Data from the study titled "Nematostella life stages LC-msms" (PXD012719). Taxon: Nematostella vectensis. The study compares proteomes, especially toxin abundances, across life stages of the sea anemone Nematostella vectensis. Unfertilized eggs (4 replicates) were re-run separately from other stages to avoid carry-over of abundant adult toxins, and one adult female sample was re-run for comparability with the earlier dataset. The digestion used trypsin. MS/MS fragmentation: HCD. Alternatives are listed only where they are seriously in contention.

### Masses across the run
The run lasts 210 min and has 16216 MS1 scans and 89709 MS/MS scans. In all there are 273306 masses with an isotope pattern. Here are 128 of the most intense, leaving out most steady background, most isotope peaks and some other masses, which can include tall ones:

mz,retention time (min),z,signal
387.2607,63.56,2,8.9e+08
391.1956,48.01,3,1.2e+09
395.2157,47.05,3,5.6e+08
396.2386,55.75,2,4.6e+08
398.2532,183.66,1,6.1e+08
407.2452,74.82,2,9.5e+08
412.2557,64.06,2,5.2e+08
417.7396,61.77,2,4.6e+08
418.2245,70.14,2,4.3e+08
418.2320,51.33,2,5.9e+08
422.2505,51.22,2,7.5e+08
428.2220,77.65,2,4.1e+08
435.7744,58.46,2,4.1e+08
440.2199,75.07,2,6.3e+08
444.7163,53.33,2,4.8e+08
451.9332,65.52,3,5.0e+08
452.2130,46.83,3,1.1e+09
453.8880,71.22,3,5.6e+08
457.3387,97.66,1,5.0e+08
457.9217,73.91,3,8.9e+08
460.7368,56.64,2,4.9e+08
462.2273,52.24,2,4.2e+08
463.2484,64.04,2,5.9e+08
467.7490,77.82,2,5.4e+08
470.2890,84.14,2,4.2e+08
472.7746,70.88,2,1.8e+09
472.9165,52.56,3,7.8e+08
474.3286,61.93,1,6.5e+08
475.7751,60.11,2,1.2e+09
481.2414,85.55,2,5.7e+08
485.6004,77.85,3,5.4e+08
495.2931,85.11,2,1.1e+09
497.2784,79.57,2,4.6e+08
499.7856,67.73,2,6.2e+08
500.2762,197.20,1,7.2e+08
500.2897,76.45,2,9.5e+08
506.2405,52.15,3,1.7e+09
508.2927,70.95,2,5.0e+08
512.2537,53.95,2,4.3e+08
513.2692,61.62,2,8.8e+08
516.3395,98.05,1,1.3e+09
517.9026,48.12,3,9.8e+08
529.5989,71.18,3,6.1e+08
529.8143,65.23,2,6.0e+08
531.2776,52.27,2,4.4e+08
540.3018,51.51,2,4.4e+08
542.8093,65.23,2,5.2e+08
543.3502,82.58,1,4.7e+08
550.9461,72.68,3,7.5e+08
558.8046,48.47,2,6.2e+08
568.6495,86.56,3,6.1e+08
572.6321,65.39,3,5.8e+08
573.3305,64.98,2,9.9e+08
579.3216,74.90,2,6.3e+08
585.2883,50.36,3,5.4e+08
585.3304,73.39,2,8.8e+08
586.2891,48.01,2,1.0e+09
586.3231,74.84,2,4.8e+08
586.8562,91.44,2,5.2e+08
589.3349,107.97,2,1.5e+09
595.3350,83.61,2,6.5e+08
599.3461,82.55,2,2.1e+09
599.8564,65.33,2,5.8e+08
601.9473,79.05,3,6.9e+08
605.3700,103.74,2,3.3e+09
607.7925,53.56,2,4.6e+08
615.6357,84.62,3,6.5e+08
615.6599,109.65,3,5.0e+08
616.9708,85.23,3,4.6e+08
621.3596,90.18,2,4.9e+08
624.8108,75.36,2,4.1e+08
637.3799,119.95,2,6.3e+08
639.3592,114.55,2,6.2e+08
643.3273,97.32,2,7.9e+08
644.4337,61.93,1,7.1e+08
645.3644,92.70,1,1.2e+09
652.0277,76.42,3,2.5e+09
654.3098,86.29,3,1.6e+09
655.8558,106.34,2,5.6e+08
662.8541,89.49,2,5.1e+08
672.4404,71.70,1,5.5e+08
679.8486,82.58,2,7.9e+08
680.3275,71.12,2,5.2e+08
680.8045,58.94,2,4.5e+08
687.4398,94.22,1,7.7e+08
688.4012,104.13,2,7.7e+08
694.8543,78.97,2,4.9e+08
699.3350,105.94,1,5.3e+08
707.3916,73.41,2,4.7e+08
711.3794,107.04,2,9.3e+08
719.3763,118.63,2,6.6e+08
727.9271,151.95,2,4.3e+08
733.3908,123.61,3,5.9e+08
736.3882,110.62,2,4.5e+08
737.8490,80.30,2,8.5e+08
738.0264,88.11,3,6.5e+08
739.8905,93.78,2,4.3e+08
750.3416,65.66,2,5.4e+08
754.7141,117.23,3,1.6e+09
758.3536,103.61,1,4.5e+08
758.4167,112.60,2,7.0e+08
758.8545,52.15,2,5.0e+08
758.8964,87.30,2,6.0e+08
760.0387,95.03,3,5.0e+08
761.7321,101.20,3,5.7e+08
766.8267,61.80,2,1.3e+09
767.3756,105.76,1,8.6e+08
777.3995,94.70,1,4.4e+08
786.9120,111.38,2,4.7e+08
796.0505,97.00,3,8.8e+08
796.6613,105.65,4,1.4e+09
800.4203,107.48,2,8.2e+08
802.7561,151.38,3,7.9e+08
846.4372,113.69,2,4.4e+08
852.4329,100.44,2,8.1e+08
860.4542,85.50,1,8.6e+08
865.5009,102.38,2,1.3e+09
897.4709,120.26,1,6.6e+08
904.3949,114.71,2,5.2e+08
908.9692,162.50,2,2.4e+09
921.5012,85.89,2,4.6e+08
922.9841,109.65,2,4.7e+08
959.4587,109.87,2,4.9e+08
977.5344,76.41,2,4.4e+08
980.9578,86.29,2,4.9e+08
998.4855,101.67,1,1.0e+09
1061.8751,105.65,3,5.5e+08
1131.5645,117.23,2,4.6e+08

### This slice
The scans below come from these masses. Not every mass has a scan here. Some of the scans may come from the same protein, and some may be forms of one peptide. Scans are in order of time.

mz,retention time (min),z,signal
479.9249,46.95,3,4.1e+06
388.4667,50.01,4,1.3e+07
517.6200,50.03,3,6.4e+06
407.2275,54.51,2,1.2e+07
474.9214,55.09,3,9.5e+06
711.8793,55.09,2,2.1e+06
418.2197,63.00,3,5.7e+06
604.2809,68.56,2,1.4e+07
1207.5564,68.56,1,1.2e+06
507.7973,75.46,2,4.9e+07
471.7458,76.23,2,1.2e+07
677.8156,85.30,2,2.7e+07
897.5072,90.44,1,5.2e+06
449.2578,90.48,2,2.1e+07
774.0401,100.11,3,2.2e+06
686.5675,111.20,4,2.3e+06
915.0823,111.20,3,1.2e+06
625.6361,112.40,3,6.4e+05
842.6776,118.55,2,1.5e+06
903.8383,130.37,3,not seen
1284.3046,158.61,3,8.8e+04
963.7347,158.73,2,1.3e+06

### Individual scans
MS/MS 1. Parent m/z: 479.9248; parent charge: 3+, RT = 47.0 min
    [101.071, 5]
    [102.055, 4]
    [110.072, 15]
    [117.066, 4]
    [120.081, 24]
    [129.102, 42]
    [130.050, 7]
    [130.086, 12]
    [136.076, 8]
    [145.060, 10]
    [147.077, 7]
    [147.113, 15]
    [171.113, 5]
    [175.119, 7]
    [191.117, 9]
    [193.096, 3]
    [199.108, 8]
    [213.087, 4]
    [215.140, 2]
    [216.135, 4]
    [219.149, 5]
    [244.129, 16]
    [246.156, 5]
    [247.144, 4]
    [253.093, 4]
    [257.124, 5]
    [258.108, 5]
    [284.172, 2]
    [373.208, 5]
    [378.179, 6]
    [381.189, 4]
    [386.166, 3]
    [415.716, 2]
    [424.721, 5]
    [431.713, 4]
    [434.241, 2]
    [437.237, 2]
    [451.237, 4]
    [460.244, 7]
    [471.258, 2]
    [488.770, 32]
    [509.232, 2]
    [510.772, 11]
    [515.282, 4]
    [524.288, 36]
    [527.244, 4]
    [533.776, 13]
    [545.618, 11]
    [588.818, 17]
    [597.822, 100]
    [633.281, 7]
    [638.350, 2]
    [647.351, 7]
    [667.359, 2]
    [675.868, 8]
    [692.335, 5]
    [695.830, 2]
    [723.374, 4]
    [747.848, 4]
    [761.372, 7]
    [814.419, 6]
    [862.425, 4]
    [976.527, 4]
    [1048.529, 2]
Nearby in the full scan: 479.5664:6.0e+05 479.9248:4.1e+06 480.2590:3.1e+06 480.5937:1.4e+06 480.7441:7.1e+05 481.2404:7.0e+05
Fragment annotation:
- 147.113: y1 +K
- 284.172: y2 +H
- 191.117: y3 2+ +P
- 723.374: y7
- 976.527: y9 +PR
- 488.770: y9 2+
- 524.288: y10 2+ +A
- 597.822: y11 2+ +F
- 647.351: y12 2+ +V
- 675.868: y13 2+ +G
- 145.060: b2 +SG
- 244.129: b3 +V
- 129.102: y1-H2O
- 130.086: y1-NH3
- 515.282: y10-H2O 2+
- 588.818: y11-H2O 2+
- 638.350: y12-H2O 2+
- 667.359: y13-NH3 2+
- 117.066: a2
- 216.135: a3
- 219.149: internal VF-CO
- 247.144: internal VF
- 110.072: imm. H
- 120.081: imm. F
Call: SGVFAPRPSTGPHK
Probability correct: 0.99
Protein: 40S ribosomal protein S4 (NEMVEDRAFT_v1g173646, A7SRV8)

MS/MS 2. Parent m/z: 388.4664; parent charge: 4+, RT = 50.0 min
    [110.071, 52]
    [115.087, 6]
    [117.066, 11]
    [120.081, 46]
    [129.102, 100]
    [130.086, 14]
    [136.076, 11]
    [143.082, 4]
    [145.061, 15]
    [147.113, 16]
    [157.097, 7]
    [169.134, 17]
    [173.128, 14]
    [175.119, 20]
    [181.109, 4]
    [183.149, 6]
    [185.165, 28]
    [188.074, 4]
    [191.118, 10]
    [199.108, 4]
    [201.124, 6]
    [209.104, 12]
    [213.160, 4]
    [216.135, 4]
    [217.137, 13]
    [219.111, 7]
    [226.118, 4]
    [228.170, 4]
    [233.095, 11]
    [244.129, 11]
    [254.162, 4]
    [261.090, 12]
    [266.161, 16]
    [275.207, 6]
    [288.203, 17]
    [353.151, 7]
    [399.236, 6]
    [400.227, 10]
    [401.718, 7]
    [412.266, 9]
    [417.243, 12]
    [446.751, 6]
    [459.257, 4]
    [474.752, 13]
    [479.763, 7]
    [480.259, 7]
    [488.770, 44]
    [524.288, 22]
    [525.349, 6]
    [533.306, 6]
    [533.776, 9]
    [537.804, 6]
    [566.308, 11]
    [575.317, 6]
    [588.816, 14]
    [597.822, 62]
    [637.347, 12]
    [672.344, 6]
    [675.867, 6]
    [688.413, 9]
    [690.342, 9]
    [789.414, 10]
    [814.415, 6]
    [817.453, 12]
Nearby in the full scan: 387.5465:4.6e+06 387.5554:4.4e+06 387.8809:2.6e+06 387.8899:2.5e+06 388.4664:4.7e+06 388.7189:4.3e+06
Against scan 1, the neutral mass is about 113.08 Da heavier. The peaks in common include that scan's y1, y3 2+, y9 2+, y10 2+, y11 2+ and y13 2+.
Fragment annotation:
- 147.113: y1 +K
- 191.118: y3 2+ +PH
- 488.770: y9 2+
- 524.288: y10 2+ +A
- 597.822: y11 2+ +F
- 675.867: y13 2+ +GV
- 201.124: b2 +LS
- 575.317: b6
- 129.102: y1-H2O
- 130.086: y1-NH3
- 266.161: y2-H2O
- 479.763: y9-H2O 2+
- 480.259: y9-NH3 2+
- 588.816: y11-H2O 2+
- 173.128: a2
- 226.118: internal SGV-H2O
- 244.129: internal SGV
- 110.071: imm. H
- 120.081: imm. F
Call: LSGVFAPRPSTGPHK
Probability correct: 0.90
Protein: 40S ribosomal protein S4 (NEMVEDRAFT_v1g173646, A7SRV8)

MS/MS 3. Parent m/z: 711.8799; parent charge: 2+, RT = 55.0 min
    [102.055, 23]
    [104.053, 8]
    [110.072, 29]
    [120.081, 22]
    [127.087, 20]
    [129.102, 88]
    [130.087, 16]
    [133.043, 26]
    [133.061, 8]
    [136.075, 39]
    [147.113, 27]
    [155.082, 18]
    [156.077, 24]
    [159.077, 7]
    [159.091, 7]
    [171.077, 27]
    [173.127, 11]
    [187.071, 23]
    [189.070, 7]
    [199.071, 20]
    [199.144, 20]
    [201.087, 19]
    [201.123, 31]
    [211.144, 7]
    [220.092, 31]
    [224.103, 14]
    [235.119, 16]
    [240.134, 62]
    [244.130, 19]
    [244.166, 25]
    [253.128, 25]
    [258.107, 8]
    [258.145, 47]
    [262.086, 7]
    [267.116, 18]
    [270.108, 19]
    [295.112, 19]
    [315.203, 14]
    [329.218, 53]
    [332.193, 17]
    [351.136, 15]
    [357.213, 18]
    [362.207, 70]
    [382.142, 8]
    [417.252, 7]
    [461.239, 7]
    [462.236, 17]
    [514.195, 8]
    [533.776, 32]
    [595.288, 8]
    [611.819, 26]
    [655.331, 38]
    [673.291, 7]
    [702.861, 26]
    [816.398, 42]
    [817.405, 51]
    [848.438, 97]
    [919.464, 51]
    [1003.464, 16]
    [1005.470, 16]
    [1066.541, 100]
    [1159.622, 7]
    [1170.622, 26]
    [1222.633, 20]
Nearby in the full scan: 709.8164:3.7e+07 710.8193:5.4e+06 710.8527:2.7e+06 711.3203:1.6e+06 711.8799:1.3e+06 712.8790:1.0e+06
Compared with scan 2, the neutral mass is about 128.09 Da lighter. The peaks in common include that scan's b2. Moved by the same mass, divided by the ion's charge: that scan's y11 2+ to 533.776 (y10 2+ here), y13 2+ to 611.819 (y12 2+ here).
Fragment annotation:
- 156.077: y1 +H
- 253.128: y2 +P
- 595.288: y6
- 848.438: y8 +PR
- 919.464: y9 +A
- 1066.541: y10 +F
- 533.776: y10 2+
- 1222.633: y12 +GV
- 611.819: y12 2+
- 655.331: y13 2+ +S
- 201.123: b2 +LS
- 258.145: b3 +G
- 357.213: b4 +V
- 1170.622: b12
- 235.119: y2-H2O
- 240.134: b3-H2O
- 173.127: a2
- 329.218: a4
- 127.087: internal GP-CO
- 155.082: internal GP
- 159.077: internal TG
- 244.130: internal SGV
- 110.072: imm. H
- 120.081: imm. F
Call: LSGVFAPRPSTGPH
Probability correct: 0.99
Protein: 40S ribosomal protein S4 (NEMVEDRAFT_v1g173646, A7SRV8)

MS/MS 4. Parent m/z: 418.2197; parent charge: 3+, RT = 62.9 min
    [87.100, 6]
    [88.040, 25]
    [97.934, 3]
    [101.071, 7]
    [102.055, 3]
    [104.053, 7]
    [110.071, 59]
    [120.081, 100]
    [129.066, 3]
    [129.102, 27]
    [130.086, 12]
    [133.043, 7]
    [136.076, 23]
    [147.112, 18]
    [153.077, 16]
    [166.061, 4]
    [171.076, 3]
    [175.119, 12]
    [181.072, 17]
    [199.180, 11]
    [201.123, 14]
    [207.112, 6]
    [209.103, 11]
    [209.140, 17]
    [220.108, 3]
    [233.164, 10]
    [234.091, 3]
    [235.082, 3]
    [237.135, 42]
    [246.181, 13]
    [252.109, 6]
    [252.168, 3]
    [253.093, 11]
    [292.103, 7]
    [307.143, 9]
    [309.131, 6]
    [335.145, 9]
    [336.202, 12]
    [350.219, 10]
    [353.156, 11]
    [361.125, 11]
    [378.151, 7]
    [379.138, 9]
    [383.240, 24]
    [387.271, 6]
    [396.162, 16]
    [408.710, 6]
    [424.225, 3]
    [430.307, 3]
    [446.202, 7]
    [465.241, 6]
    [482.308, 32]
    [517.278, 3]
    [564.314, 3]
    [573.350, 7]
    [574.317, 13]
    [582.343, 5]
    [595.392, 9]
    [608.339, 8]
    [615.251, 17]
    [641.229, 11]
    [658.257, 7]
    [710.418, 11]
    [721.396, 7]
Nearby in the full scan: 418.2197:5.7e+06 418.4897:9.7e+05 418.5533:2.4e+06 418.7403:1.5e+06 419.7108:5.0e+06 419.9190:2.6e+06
Fragment annotation:
- 147.112: y1 +K
- 246.181: y2 +V
- 383.240: y3 +H
- 482.308: y4 +V
- 595.392: y5 +I
- 710.418: y6 +D
- 181.072: b1 +[Carbamyl]-H
- 252.109: b2 +A
- 309.131: b3 +G
- 396.162: b4 +S
- 658.257: b6 +FD
- 129.102: y1-H2O
- 130.086: y1-NH3
- 378.151: b4-H2O
- 153.077: a1
- 101.071: internal AG-CO
- 129.066: internal AG
- 209.140: internal VH-CO
- 237.135: internal VH
- 336.202: internal VHV
- 350.219: internal IVH
- 465.241: internal DIVH
- 88.040: imm. D
- 110.071: imm. H
- 120.081: imm. F
Call: [Carbamyl]-HAGSFDIVHVK
Probability correct: 0.90
Protein: 40S ribosomal protein S4 (NEMVEDRAFT_v1g173646, A7SRV8)

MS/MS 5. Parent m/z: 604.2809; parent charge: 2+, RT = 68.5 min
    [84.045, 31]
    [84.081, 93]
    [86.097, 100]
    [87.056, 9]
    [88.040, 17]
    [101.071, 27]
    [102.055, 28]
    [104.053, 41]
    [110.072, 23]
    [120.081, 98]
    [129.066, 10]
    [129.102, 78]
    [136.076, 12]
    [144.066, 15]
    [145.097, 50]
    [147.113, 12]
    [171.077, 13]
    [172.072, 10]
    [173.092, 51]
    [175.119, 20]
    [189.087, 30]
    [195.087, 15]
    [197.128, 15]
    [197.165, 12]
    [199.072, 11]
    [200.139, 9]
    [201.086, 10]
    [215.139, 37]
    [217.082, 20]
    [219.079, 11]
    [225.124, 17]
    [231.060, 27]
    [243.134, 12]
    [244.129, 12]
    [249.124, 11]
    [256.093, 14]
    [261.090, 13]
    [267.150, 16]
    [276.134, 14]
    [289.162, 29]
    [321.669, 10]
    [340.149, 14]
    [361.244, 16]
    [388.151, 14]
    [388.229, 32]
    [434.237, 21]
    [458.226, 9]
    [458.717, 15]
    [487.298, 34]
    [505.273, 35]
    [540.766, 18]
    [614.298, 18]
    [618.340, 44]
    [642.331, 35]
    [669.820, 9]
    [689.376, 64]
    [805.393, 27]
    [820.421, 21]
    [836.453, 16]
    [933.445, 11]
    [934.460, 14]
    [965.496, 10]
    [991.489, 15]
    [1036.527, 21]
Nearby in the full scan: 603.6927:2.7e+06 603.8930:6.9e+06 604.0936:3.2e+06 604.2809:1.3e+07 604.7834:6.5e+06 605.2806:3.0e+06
Fragment annotation:
- 175.119: y1 +R
- 289.162: y3 +GG
- 388.229: y4 +V
- 487.298: y5 +V
- 618.340: y6 +M
- 689.376: y7 +A
- 820.421: y8 +M
- 934.460: y9 +N
- 991.489: y10 +G
- 217.082: b2 +DT
- 199.072: b2-H2O
- 256.093: b3-H2O
- 88.040: a1
- 189.087: a2
- 87.056: imm. N
- 104.053: imm. M
Call: DTGNMAMVVGGR
Probability correct: 0.99
Protein: 40S ribosomal protein S4 (NEMVEDRAFT_v1g173646, A7SRV8)

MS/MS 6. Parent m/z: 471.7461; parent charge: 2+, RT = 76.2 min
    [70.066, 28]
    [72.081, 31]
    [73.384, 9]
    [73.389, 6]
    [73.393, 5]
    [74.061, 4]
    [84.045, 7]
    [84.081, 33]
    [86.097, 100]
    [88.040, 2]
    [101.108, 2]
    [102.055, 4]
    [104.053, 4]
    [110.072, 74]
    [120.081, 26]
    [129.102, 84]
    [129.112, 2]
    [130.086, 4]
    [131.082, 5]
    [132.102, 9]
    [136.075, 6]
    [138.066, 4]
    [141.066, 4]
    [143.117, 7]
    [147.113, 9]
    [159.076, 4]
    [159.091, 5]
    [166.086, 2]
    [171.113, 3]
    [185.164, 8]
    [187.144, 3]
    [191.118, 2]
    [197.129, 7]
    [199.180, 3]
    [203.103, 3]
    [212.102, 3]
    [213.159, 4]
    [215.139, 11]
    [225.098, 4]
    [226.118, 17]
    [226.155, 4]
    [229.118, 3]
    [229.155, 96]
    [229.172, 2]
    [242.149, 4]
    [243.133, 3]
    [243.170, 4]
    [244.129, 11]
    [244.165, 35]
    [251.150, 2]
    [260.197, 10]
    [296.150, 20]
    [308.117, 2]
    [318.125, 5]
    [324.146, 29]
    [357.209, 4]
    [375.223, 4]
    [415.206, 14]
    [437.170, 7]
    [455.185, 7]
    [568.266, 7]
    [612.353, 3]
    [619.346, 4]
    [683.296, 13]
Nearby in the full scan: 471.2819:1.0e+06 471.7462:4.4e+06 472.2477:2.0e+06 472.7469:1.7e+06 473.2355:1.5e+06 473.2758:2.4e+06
Fragment annotation:
- 132.102: y1 +L
- 260.197: y2 +K
- 375.223: y3 +D
- 619.346: y5 +ML
- 324.146: b2 +HW
- 455.185: b3 +M
- 568.266: b4 +L
- 683.296: b5 +D
- 243.170: y2-NH3
- 357.209: y3-H2O
- 437.170: b3-H2O
- 296.150: a2
- 84.081: imm. K-NH3
- 86.097: imm. L/I
- 88.040: imm. D
- 101.108: imm. K
- 104.053: imm. M
- 110.072: imm. H
- 159.091: imm. W
Call: HWMLDKL
Probability correct: 0.60
Protein: 40S ribosomal protein S4 (NEMVEDRAFT_v1g173646, A7SRV8), if the peptide is right

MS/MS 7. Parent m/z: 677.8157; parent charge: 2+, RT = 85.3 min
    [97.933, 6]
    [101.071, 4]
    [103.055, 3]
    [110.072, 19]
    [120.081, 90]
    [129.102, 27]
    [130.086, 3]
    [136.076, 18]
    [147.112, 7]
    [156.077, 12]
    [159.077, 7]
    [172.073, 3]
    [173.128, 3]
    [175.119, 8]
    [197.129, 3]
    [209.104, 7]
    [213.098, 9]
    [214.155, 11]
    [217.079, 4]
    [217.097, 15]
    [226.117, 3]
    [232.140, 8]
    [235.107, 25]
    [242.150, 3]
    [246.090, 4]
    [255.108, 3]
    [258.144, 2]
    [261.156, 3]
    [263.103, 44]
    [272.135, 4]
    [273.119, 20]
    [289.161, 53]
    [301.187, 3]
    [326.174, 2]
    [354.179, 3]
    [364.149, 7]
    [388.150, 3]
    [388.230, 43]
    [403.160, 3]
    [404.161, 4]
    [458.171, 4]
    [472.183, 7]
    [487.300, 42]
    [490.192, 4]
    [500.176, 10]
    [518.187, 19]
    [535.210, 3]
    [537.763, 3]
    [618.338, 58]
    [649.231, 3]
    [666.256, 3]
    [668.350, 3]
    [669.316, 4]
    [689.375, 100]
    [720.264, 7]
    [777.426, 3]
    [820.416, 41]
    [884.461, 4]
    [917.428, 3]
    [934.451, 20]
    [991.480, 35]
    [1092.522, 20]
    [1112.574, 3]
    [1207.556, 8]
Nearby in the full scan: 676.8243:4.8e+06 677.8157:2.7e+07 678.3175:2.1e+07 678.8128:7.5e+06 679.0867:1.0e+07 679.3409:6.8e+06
Compared with scan 5, the neutral mass is about 147.07 Da heavier. Shared peaks include that scan's y3, y4, y5, y6, y7, y8, y9 and y10. Shifted by that mass: that scan's b2 to 364.149 (b3 here).
Fragment annotation:
- 175.119: y1 +R
- 232.140: y2 +G
- 289.161: y3 +G
- 388.230: y4 +V
- 487.300: y5 +V
- 618.338: y6 +M
- 689.375: y7 +A
- 820.416: y8 +M
- 934.451: y9 +N
- 991.480: y10 +G
- 1092.522: y11 +T
- 1207.556: y12 +D
- 263.103: b2 +FD
- 364.149: b3 +T
- 535.210: b5 +GN
- 666.256: b6 +M
- 272.135: y3-NH3
- 917.428: y9-NH3
- 537.763: y11-H2O 2+
- 403.160: b4-H2O
- 518.187: b5-NH3
- 649.231: b6-NH3
- 720.264: b7-NH3
- 235.107: a2
- 159.077: internal TG
- 172.073: internal GN
- 246.090: internal NM
- 255.108: internal TGN-H2O
- 273.119: internal TGN
- 404.161: internal TGNM
- 120.081: imm. F
Call: FDTGNMAMVVGGR
Probability correct: 0.99
Protein: 40S ribosomal protein S4 (NEMVEDRAFT_v1g173646, A7SRV8)

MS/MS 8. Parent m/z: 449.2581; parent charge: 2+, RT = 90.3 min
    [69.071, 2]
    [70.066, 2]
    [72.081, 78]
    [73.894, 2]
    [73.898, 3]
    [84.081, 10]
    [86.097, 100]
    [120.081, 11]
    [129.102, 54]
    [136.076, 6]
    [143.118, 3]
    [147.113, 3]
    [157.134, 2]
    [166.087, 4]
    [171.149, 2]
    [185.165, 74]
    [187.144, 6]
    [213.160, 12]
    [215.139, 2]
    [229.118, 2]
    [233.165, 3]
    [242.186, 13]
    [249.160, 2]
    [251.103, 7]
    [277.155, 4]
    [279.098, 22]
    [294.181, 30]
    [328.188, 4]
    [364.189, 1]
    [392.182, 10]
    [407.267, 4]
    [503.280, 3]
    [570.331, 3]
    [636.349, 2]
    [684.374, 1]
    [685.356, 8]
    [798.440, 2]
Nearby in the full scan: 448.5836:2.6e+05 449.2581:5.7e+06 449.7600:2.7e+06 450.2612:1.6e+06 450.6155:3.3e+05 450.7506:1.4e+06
Fragment annotation:
- 166.087: y1 +F
- 294.181: y2 +K
- 407.267: y3 +I
- 570.331: y4 +Y
- 685.356: y5 +D
- 798.440: y6 +I
- 213.160: b2 +VI
- 328.188: b3 +D
- 277.155: y2-NH3
- 185.165: a2
- 229.118: internal ID
- 242.186: internal IK
- 251.103: internal DY-CO
- 279.098: internal DY
- 392.182: internal IDY
- 72.081: imm. V
- 84.081: imm. K-NH3
- 86.097: imm. L/I
- 120.081: imm. F
- 136.076: imm. Y
Call: VIDYIKF
Probability correct: 0.99
Protein: 40S ribosomal protein S4 (NEMVEDRAFT_v1g173646, A7SRV8)

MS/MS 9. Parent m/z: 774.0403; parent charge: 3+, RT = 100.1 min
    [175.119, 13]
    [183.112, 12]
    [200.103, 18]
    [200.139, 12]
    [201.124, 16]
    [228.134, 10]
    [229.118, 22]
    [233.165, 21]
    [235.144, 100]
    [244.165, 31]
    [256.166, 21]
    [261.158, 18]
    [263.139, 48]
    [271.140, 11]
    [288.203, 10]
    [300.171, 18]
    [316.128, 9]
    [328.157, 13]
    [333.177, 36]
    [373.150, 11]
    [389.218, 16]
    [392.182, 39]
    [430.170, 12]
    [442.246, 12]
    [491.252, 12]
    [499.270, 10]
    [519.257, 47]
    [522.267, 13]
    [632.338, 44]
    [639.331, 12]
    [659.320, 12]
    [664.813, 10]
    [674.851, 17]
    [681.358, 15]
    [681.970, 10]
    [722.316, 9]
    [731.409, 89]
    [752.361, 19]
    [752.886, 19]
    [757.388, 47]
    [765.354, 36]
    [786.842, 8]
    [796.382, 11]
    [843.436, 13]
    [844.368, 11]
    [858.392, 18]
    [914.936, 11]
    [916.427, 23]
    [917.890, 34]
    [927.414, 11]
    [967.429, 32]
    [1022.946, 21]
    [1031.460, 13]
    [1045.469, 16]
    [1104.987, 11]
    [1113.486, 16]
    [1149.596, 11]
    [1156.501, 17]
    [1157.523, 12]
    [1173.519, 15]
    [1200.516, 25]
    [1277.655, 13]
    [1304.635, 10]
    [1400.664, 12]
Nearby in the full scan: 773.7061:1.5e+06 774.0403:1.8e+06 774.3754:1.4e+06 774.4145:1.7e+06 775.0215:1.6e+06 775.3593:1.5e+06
Fragment annotation:
- 261.158: y2 +NK
- 522.267: y4 +NF
- 659.320: y5 +H
- 916.427: y8 +GEA
- 1045.469: y9 +E
- 1173.519: y10 +Q
- 1400.664: y12 +NI
- 765.354: y13 2+ +E
- 858.392: y14 2+ +W
- 914.936: y15 2+ +L
- 263.139: b2 +YV
- 392.182: b3 +E
- 491.252: b4 +V
- 1156.501: y10-NH3
- 235.144: a2
- 430.170: internal WEN
Call: YVEVLWENIQEGEAHNFNK with an M+1 precursor
Probability correct: 0.99
Protein: Metalloendopeptidase (NEMVEDRAFT_v1g202726, A7RVF7)

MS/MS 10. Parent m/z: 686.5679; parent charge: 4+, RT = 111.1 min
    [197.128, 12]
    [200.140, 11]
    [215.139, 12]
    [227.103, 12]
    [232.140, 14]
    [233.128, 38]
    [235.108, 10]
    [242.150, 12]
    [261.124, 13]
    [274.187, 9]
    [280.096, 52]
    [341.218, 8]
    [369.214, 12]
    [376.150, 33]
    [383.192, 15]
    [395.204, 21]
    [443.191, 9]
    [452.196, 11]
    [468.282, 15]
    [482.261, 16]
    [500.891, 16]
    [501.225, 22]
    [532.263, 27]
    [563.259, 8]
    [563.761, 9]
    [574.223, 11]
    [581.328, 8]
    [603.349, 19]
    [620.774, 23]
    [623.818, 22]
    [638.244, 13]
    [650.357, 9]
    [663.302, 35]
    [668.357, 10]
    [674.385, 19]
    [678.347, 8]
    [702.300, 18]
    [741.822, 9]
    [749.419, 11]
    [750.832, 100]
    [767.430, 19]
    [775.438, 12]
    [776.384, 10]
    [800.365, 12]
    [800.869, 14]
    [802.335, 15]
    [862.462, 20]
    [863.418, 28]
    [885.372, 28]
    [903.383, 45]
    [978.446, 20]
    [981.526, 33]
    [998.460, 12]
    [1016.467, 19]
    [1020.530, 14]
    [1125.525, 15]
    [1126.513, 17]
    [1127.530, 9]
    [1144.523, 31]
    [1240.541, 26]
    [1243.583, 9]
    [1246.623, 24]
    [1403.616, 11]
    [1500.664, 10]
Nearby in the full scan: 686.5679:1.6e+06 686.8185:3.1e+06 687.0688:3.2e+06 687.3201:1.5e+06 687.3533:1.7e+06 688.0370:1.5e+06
Fragment annotation:
- 232.140: y2 +GR
- 395.204: y3 +Y
- 532.263: y4 +H
- 663.302: y5 +M
- 776.384: y6 +I
- 863.418: y7 +S
- 978.446: y8 +D
- 563.259: y9 2+ +F
- 1240.541: y10 +D
- 620.774: y10 2+
- 702.300: y11 2+ +Y
- 1500.664: y12 +P
- 750.832: y12 2+
- 500.891: y12 3+
- 800.365: y13 2+ +V
- 574.223: b5
- 802.335: b7 +ID
- 903.383: b8 +T
- 452.196: b8 2+
- 1016.467: b9 +L
- 1144.523: b10 +Q
- 741.822: y12-H2O 2+
- 885.372: b8-H2O
- 443.191: b8-H2O 2+
- 998.460: b9-H2O
- 1126.513: b10-H2O
- 563.761: b10-H2O 2+
- 800.869: b14-H2O 2+
- 197.128: internal VP
- 215.139: internal TL
- 233.128: internal PY-CO
- 242.150: internal LQ
- 261.124: internal PY
- 341.218: internal LQV
- 376.150: internal PYD
- 638.244: internal PYDFD
- 501.225: y12 3+ isotope
Call: YSHGEIDTLQVPYDFDSIMHYGR
Probability correct: 0.99
Protein: Metalloendopeptidase (NEMVEDRAFT_v1g202726, A7RVF7)

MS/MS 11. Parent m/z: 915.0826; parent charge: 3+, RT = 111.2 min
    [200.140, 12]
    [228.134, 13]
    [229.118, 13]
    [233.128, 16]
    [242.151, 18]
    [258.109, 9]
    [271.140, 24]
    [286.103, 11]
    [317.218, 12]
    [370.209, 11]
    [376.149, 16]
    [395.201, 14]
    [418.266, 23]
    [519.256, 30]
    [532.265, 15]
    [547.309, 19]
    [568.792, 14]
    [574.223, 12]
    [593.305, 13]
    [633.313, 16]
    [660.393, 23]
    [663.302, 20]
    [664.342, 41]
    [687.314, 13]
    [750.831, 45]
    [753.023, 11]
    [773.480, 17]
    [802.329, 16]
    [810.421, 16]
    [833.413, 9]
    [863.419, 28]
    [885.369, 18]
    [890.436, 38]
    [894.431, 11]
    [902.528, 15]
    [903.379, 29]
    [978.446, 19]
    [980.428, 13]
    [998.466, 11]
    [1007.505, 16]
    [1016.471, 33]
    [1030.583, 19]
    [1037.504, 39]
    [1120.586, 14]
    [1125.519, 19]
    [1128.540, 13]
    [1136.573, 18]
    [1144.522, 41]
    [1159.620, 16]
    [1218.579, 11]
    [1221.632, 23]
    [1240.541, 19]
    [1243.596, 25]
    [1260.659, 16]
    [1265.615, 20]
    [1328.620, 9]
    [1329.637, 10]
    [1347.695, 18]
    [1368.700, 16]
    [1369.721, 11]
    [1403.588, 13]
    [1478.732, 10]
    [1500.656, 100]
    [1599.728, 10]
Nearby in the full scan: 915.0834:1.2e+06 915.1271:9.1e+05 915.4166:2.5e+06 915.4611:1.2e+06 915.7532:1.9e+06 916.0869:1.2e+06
The same neutral mass as scan 10, at another charge and at about the same time. Shared peaks include that scan's y3, y4, y5, y7, y8, y10, y12 and y12 2+.
Fragment annotation:
- 395.201: y3 +YGR
- 532.265: y4 +H
- 663.302: y5 +M
- 863.419: y7 +SI
- 978.446: y8 +D
- 1125.519: y9 +F
- 1240.541: y10 +D
- 1403.588: y11 +Y
- 1500.656: y12 +P
- 750.831: y12 2+
- 1599.728: y13 +V
- 574.223: b5
- 687.314: b6 +I
- 802.329: b7 +D
- 903.379: b8 +T
- 1016.471: b9 +L
- 1144.522: b10 +Q
- 1243.596: b11 +V
- 885.369: b8-H2O
- 998.466: b9-H2O
- 200.140: internal QV-CO
- 228.134: internal QV
- 229.118: internal ID
- 242.151: internal LQ
- 376.149: internal PYD
Call: YSHGEIDTLQVPYDFDSIMHYGR
Probability correct: 0.90
Protein: Metalloendopeptidase (NEMVEDRAFT_v1g202726, A7RVF7)

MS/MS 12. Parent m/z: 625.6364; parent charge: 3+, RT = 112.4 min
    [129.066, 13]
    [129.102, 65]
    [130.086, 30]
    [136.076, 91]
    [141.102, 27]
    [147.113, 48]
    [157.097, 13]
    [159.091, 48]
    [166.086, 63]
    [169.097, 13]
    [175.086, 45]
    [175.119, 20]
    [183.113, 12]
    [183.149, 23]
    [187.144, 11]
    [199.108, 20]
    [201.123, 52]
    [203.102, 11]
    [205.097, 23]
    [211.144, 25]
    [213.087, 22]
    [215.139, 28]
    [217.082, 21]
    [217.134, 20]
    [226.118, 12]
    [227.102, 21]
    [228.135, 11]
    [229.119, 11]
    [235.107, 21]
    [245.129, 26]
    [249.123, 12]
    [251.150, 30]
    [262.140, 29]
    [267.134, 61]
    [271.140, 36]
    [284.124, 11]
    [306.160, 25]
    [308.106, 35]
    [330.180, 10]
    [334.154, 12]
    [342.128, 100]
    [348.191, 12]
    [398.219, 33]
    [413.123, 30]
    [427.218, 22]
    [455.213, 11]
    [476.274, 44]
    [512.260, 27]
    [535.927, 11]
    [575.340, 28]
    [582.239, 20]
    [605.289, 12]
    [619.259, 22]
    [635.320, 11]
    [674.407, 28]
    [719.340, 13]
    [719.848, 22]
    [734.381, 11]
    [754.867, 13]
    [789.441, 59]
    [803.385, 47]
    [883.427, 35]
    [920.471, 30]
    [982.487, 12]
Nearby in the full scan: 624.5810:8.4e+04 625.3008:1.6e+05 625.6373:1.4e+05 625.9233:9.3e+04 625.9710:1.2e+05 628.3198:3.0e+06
Fragment annotation:
- 147.113: y1 +K
- 262.140: y2 +D
- 476.274: y4 +TI
- 575.340: y5 +V
- 674.407: y6 +V
- 789.441: y7 +D
- 920.471: y8 +M
- 217.082: b2 +TD
- 582.239: b5 +TTY
- 129.102: y1-H2O
- 130.086: y1-NH3
- 719.848: y13-NH3 2+
- 226.118: internal PAG
- 619.259: internal PAGFMD
- 136.076: imm. Y
Call: TDTTYPAGFMDVVTIDK with an M+1 precursor
Probability correct: 0.99
Protein: 40S ribosomal protein S4 (NEMVEDRAFT_v1g173646, A7SRV8)

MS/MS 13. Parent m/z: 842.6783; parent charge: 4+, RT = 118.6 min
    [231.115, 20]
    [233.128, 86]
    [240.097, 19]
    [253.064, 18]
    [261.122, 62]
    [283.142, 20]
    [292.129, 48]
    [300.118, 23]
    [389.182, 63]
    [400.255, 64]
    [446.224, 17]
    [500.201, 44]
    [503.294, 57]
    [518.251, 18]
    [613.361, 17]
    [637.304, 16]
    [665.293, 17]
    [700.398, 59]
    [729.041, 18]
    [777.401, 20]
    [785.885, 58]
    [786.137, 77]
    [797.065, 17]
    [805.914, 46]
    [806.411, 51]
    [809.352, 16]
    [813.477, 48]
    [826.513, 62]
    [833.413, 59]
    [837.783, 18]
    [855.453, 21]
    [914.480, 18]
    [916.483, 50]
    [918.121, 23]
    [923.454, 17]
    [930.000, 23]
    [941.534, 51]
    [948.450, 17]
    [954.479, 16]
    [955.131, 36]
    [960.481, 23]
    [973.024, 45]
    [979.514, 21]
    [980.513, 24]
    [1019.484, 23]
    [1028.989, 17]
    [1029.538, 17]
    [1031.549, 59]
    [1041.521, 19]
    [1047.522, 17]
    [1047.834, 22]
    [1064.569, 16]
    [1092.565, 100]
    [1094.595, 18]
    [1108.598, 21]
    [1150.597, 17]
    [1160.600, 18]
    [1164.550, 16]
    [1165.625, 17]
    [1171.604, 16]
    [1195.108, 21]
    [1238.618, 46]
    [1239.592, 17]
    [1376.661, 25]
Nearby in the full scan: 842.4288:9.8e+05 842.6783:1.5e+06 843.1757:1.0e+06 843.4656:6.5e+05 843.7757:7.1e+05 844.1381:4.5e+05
Fragment annotation:
- 833.413: y6
- 518.251: y8 2+ +AM
- 1164.550: y9 +E
- 1092.565: y18 2+
- 960.481: y24 3+
- 1376.661: b12-NH3
- 979.514: b17-H2O 2+
Call: IIPYQFESGFPNDLRPTILEAMEEYHKK with an M+2 precursor
Probability correct: 0.50
Competing matches: IIPYQFESGFPN[Deamidated]DLRPTILEAMEEYHKK with an M+1 precursor (confidence 0.05)
Protein: Metalloendopeptidase (NEMVEDRAFT_v1g202726, A7RVF7), if the peptide is right

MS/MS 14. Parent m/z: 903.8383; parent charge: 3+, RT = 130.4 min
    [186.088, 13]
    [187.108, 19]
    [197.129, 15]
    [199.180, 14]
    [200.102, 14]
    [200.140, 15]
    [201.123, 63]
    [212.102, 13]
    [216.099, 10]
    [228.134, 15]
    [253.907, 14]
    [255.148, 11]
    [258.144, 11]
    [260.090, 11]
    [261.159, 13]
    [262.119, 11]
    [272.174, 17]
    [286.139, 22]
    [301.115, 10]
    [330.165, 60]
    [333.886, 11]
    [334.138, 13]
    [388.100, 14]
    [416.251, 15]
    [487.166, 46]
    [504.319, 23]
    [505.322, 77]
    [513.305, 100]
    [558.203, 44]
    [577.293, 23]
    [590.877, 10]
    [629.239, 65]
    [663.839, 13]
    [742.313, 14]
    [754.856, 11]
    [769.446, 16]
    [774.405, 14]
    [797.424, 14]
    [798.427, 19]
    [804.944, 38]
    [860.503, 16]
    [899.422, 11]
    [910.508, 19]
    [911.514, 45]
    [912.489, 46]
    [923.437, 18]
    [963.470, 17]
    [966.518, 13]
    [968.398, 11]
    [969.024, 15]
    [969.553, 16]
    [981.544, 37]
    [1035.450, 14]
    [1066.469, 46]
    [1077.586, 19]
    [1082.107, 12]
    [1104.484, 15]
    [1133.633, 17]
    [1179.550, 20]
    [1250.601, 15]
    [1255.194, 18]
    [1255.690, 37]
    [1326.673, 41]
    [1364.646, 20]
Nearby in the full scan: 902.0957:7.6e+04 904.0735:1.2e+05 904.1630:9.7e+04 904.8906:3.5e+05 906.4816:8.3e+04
Fragment annotation:
- 416.251: y4
- 513.305: y5 +P
- 1133.633: y21 2+
- 201.123: b2 +TV
- 330.165: b3 +E
Call: TVELLGNELEVTKVDLTDILPPATK with an M+1 precursor
Probability correct: 0.55
Protein: U4/U6 small nuclear ribonucleoprotein Prp31 (NEMVEDRAFT_v1g193135, A7SSP9), if the peptide is right

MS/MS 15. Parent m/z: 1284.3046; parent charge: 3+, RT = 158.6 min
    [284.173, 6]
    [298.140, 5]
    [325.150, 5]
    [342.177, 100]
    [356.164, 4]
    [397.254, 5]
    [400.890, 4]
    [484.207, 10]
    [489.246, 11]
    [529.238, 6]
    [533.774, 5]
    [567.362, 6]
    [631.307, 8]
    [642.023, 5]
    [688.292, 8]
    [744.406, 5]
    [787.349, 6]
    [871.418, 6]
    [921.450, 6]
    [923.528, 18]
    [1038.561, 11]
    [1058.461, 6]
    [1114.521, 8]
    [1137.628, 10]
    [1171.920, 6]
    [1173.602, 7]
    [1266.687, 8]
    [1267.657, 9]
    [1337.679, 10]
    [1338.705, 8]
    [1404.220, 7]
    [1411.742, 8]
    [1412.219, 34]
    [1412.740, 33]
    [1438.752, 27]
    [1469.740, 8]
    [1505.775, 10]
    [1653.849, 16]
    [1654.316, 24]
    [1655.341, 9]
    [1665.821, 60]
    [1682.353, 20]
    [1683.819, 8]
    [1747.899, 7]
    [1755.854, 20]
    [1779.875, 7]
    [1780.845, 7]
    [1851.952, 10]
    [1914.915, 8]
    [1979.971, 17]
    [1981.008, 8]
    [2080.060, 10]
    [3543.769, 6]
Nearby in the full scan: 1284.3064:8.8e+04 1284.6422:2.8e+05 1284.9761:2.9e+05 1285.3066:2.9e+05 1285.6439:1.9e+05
Fragment annotation:
- 284.173: y2 +HK
- 397.254: y3 +I
- 567.362: y5 +GI
- 923.528: y8 +NEI
- 1038.561: y9 +D
- 1137.628: y10 +V
- 1266.687: y11 +E
- 1337.679: y12 +A
- 1438.752: y13 +T
- 1979.971: y18
- 1411.742: y25 2+
- 342.177: b3 +NQV
- 489.246: b4 +F
- 325.150: b3-NH3
- 529.238: b5-NH3
- 1755.854: b16-NH3
- 298.140: internal PAE
- 484.207: internal PAEAD
- 631.307: internal PEYQL
Call: NQVFGPAEADPEYQLIVEANNLTAEVDNEIGIIHK
Probability correct: 0.90
Protein: U4/U6 small nuclear ribonucleoprotein Prp31 (NEMVEDRAFT_v1g193135, A7SSP9)

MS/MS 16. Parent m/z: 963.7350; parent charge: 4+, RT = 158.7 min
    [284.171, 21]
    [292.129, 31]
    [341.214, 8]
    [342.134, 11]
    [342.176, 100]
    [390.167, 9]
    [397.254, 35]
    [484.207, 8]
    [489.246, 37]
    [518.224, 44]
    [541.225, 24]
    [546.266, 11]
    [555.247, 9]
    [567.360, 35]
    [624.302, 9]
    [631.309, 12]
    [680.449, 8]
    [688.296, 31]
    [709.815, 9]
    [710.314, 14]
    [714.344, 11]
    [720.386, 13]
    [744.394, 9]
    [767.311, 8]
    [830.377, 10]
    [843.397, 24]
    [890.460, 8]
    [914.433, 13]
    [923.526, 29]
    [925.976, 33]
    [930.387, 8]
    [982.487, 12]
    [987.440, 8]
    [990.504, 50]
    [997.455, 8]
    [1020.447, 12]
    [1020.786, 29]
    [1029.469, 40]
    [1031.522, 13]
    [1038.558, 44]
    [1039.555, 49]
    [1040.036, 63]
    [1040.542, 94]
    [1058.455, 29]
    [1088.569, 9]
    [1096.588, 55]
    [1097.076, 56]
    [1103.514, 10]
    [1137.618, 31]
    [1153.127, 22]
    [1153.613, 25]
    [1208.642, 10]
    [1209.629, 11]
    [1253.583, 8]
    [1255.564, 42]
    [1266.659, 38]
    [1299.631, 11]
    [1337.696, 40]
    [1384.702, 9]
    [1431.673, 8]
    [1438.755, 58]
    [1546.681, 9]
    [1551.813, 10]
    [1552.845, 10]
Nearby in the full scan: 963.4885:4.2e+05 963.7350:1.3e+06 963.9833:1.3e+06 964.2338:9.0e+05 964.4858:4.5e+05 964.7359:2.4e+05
Fragment annotation:
- 284.171: y2 +HK
- 397.254: y3 +I
- 567.360: y5 +GI
- 680.449: y6 +I
- 923.526: y8 +NE
- 1038.558: y9 +D
- 1137.618: y10 +V
- 1266.659: y11 +E
- 1337.696: y12 +A
- 1438.755: y13 +T
- 1551.813: y14 +L
- 890.460: y16 2+ +NN
- 925.976: y17 2+ +A
- 990.504: y18 2+ +E
- 1040.036: y19 2+ +V
- 1096.588: y20 2+ +I
- 1153.127: y21 2+ +L
- 342.176: b3 +NQV
- 489.246: b4 +F
- 546.266: b5 +G
- 714.344: b7 +PA
- 843.397: b8 +E
- 914.433: b9 +A
- 1029.469: b10 +D
- 1255.564: b12 +PE
- 1546.681: b14 +YQ
- 1031.522: y19-NH3 2+
- 1208.642: y22-NH3 2+
- 292.129: internal YQ
- 390.167: internal PEY
- 518.224: internal PEYQ
- 631.309: internal PEYQL
- 744.394: internal PEYQLI
- 1039.555: y9 isotope
- 1040.542: y19 2+ isotope
Call: NQVFGPAEADPEYQLIVEANNLTAEVDNEIGIIHK with an M+1 precursor
Probability correct: 0.98
Protein: U4/U6 small nuclear ribonucleoprotein Prp31 (NEMVEDRAFT_v1g193135, A7SSP9)

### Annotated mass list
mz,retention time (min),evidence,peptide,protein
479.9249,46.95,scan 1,SGVFAPRPSTGPHK,40S ribosomal protein S4 (A7SRV8)
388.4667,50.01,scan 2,LSGVFAPRPSTGPHK,40S ribosomal protein S4 (A7SRV8)
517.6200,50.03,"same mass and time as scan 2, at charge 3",LSGVFAPRPSTGPHK,40S ribosomal protein S4 (A7SRV8)
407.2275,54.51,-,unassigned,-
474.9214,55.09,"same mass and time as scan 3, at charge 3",LSGVFAPRPSTGPH,40S ribosomal protein S4 (A7SRV8)
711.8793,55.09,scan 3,LSGVFAPRPSTGPH,40S ribosomal protein S4 (A7SRV8)
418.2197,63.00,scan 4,[Carbamyl]-HAGSFDIVHVK,40S ribosomal protein S4 (A7SRV8)
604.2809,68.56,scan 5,DTGNMAMVVGGR,40S ribosomal protein S4 (A7SRV8)
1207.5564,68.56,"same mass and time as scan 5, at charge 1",DTGNMAMVVGGR,40S ribosomal protein S4 (A7SRV8)
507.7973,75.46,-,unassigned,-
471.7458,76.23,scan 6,HWMLDKL (uncertain),"40S ribosomal protein S4 (A7SRV8), if the peptide is right"
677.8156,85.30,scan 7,FDTGNMAMVVGGR,40S ribosomal protein S4 (A7SRV8)
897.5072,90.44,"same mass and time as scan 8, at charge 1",VIDYIKF,40S ribosomal protein S4 (A7SRV8)
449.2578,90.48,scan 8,VIDYIKF,40S ribosomal protein S4 (A7SRV8)
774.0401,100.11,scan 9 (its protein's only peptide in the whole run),YVEVLWENIQEGEAHNFNK with an M+1 precursor,Metalloendopeptidase (A7RVF7) (rests on one peptide)
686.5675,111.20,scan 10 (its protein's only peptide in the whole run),YSHGEIDTLQVPYDFDSIMHYGR,Metalloendopeptidase (A7RVF7) (rests on one peptide)
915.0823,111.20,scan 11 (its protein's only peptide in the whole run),YSHGEIDTLQVPYDFDSIMHYGR,Metalloendopeptidase (A7RVF7) (rests on one peptide)
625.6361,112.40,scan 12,TDTTYPAGFMDVVTIDK with an M+1 precursor,40S ribosomal protein S4 (A7SRV8)
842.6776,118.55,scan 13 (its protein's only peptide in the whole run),IIPYQFESGFPNDLRPTILEAMEEYHKK with an M+2 precursor (uncertain),"Metalloendopeptidase (A7RVF7), if the peptide is right (rests on one peptide)"
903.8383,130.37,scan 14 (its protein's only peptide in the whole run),TVELLGNELEVTKVDLTDILPPATK with an M+1 precursor (uncertain),"U4/U6 small nuclear ribonucleoprotein Prp31 (A7SSP9), if the peptide is right (rests on one peptide)"
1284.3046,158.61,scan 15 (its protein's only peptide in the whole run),NQVFGPAEADPEYQLIVEANNLTAEVDNEIGIIHK,U4/U6 small nuclear ribonucleoprotein Prp31 (A7SSP9) (rests on one peptide)
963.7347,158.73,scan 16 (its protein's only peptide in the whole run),NQVFGPAEADPEYQLIVEANNLTAEVDNEIGIIHK with an M+1 precursor,U4/U6 small nuclear ribonucleoprotein Prp31 (A7SSP9) (rests on one peptide)

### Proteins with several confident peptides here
- Scans 1, 2, 3, 4, 5, 7, 8 and 12: 8 peptides of 40S ribosomal protein S4 (NEMVEDRAFT_v1g173646, A7SRV8). These scans cover residues 23-37, 78-94, 169-187 and 201-211 of its 263 residues. Scan 6 may belong here too.
- Scans 9, 10 and 11: 2 peptides of Metalloendopeptidase (NEMVEDRAFT_v1g202726, A7RVF7). These scans cover residues 149-190 of its 367 residues. Scan 13 may belong here too.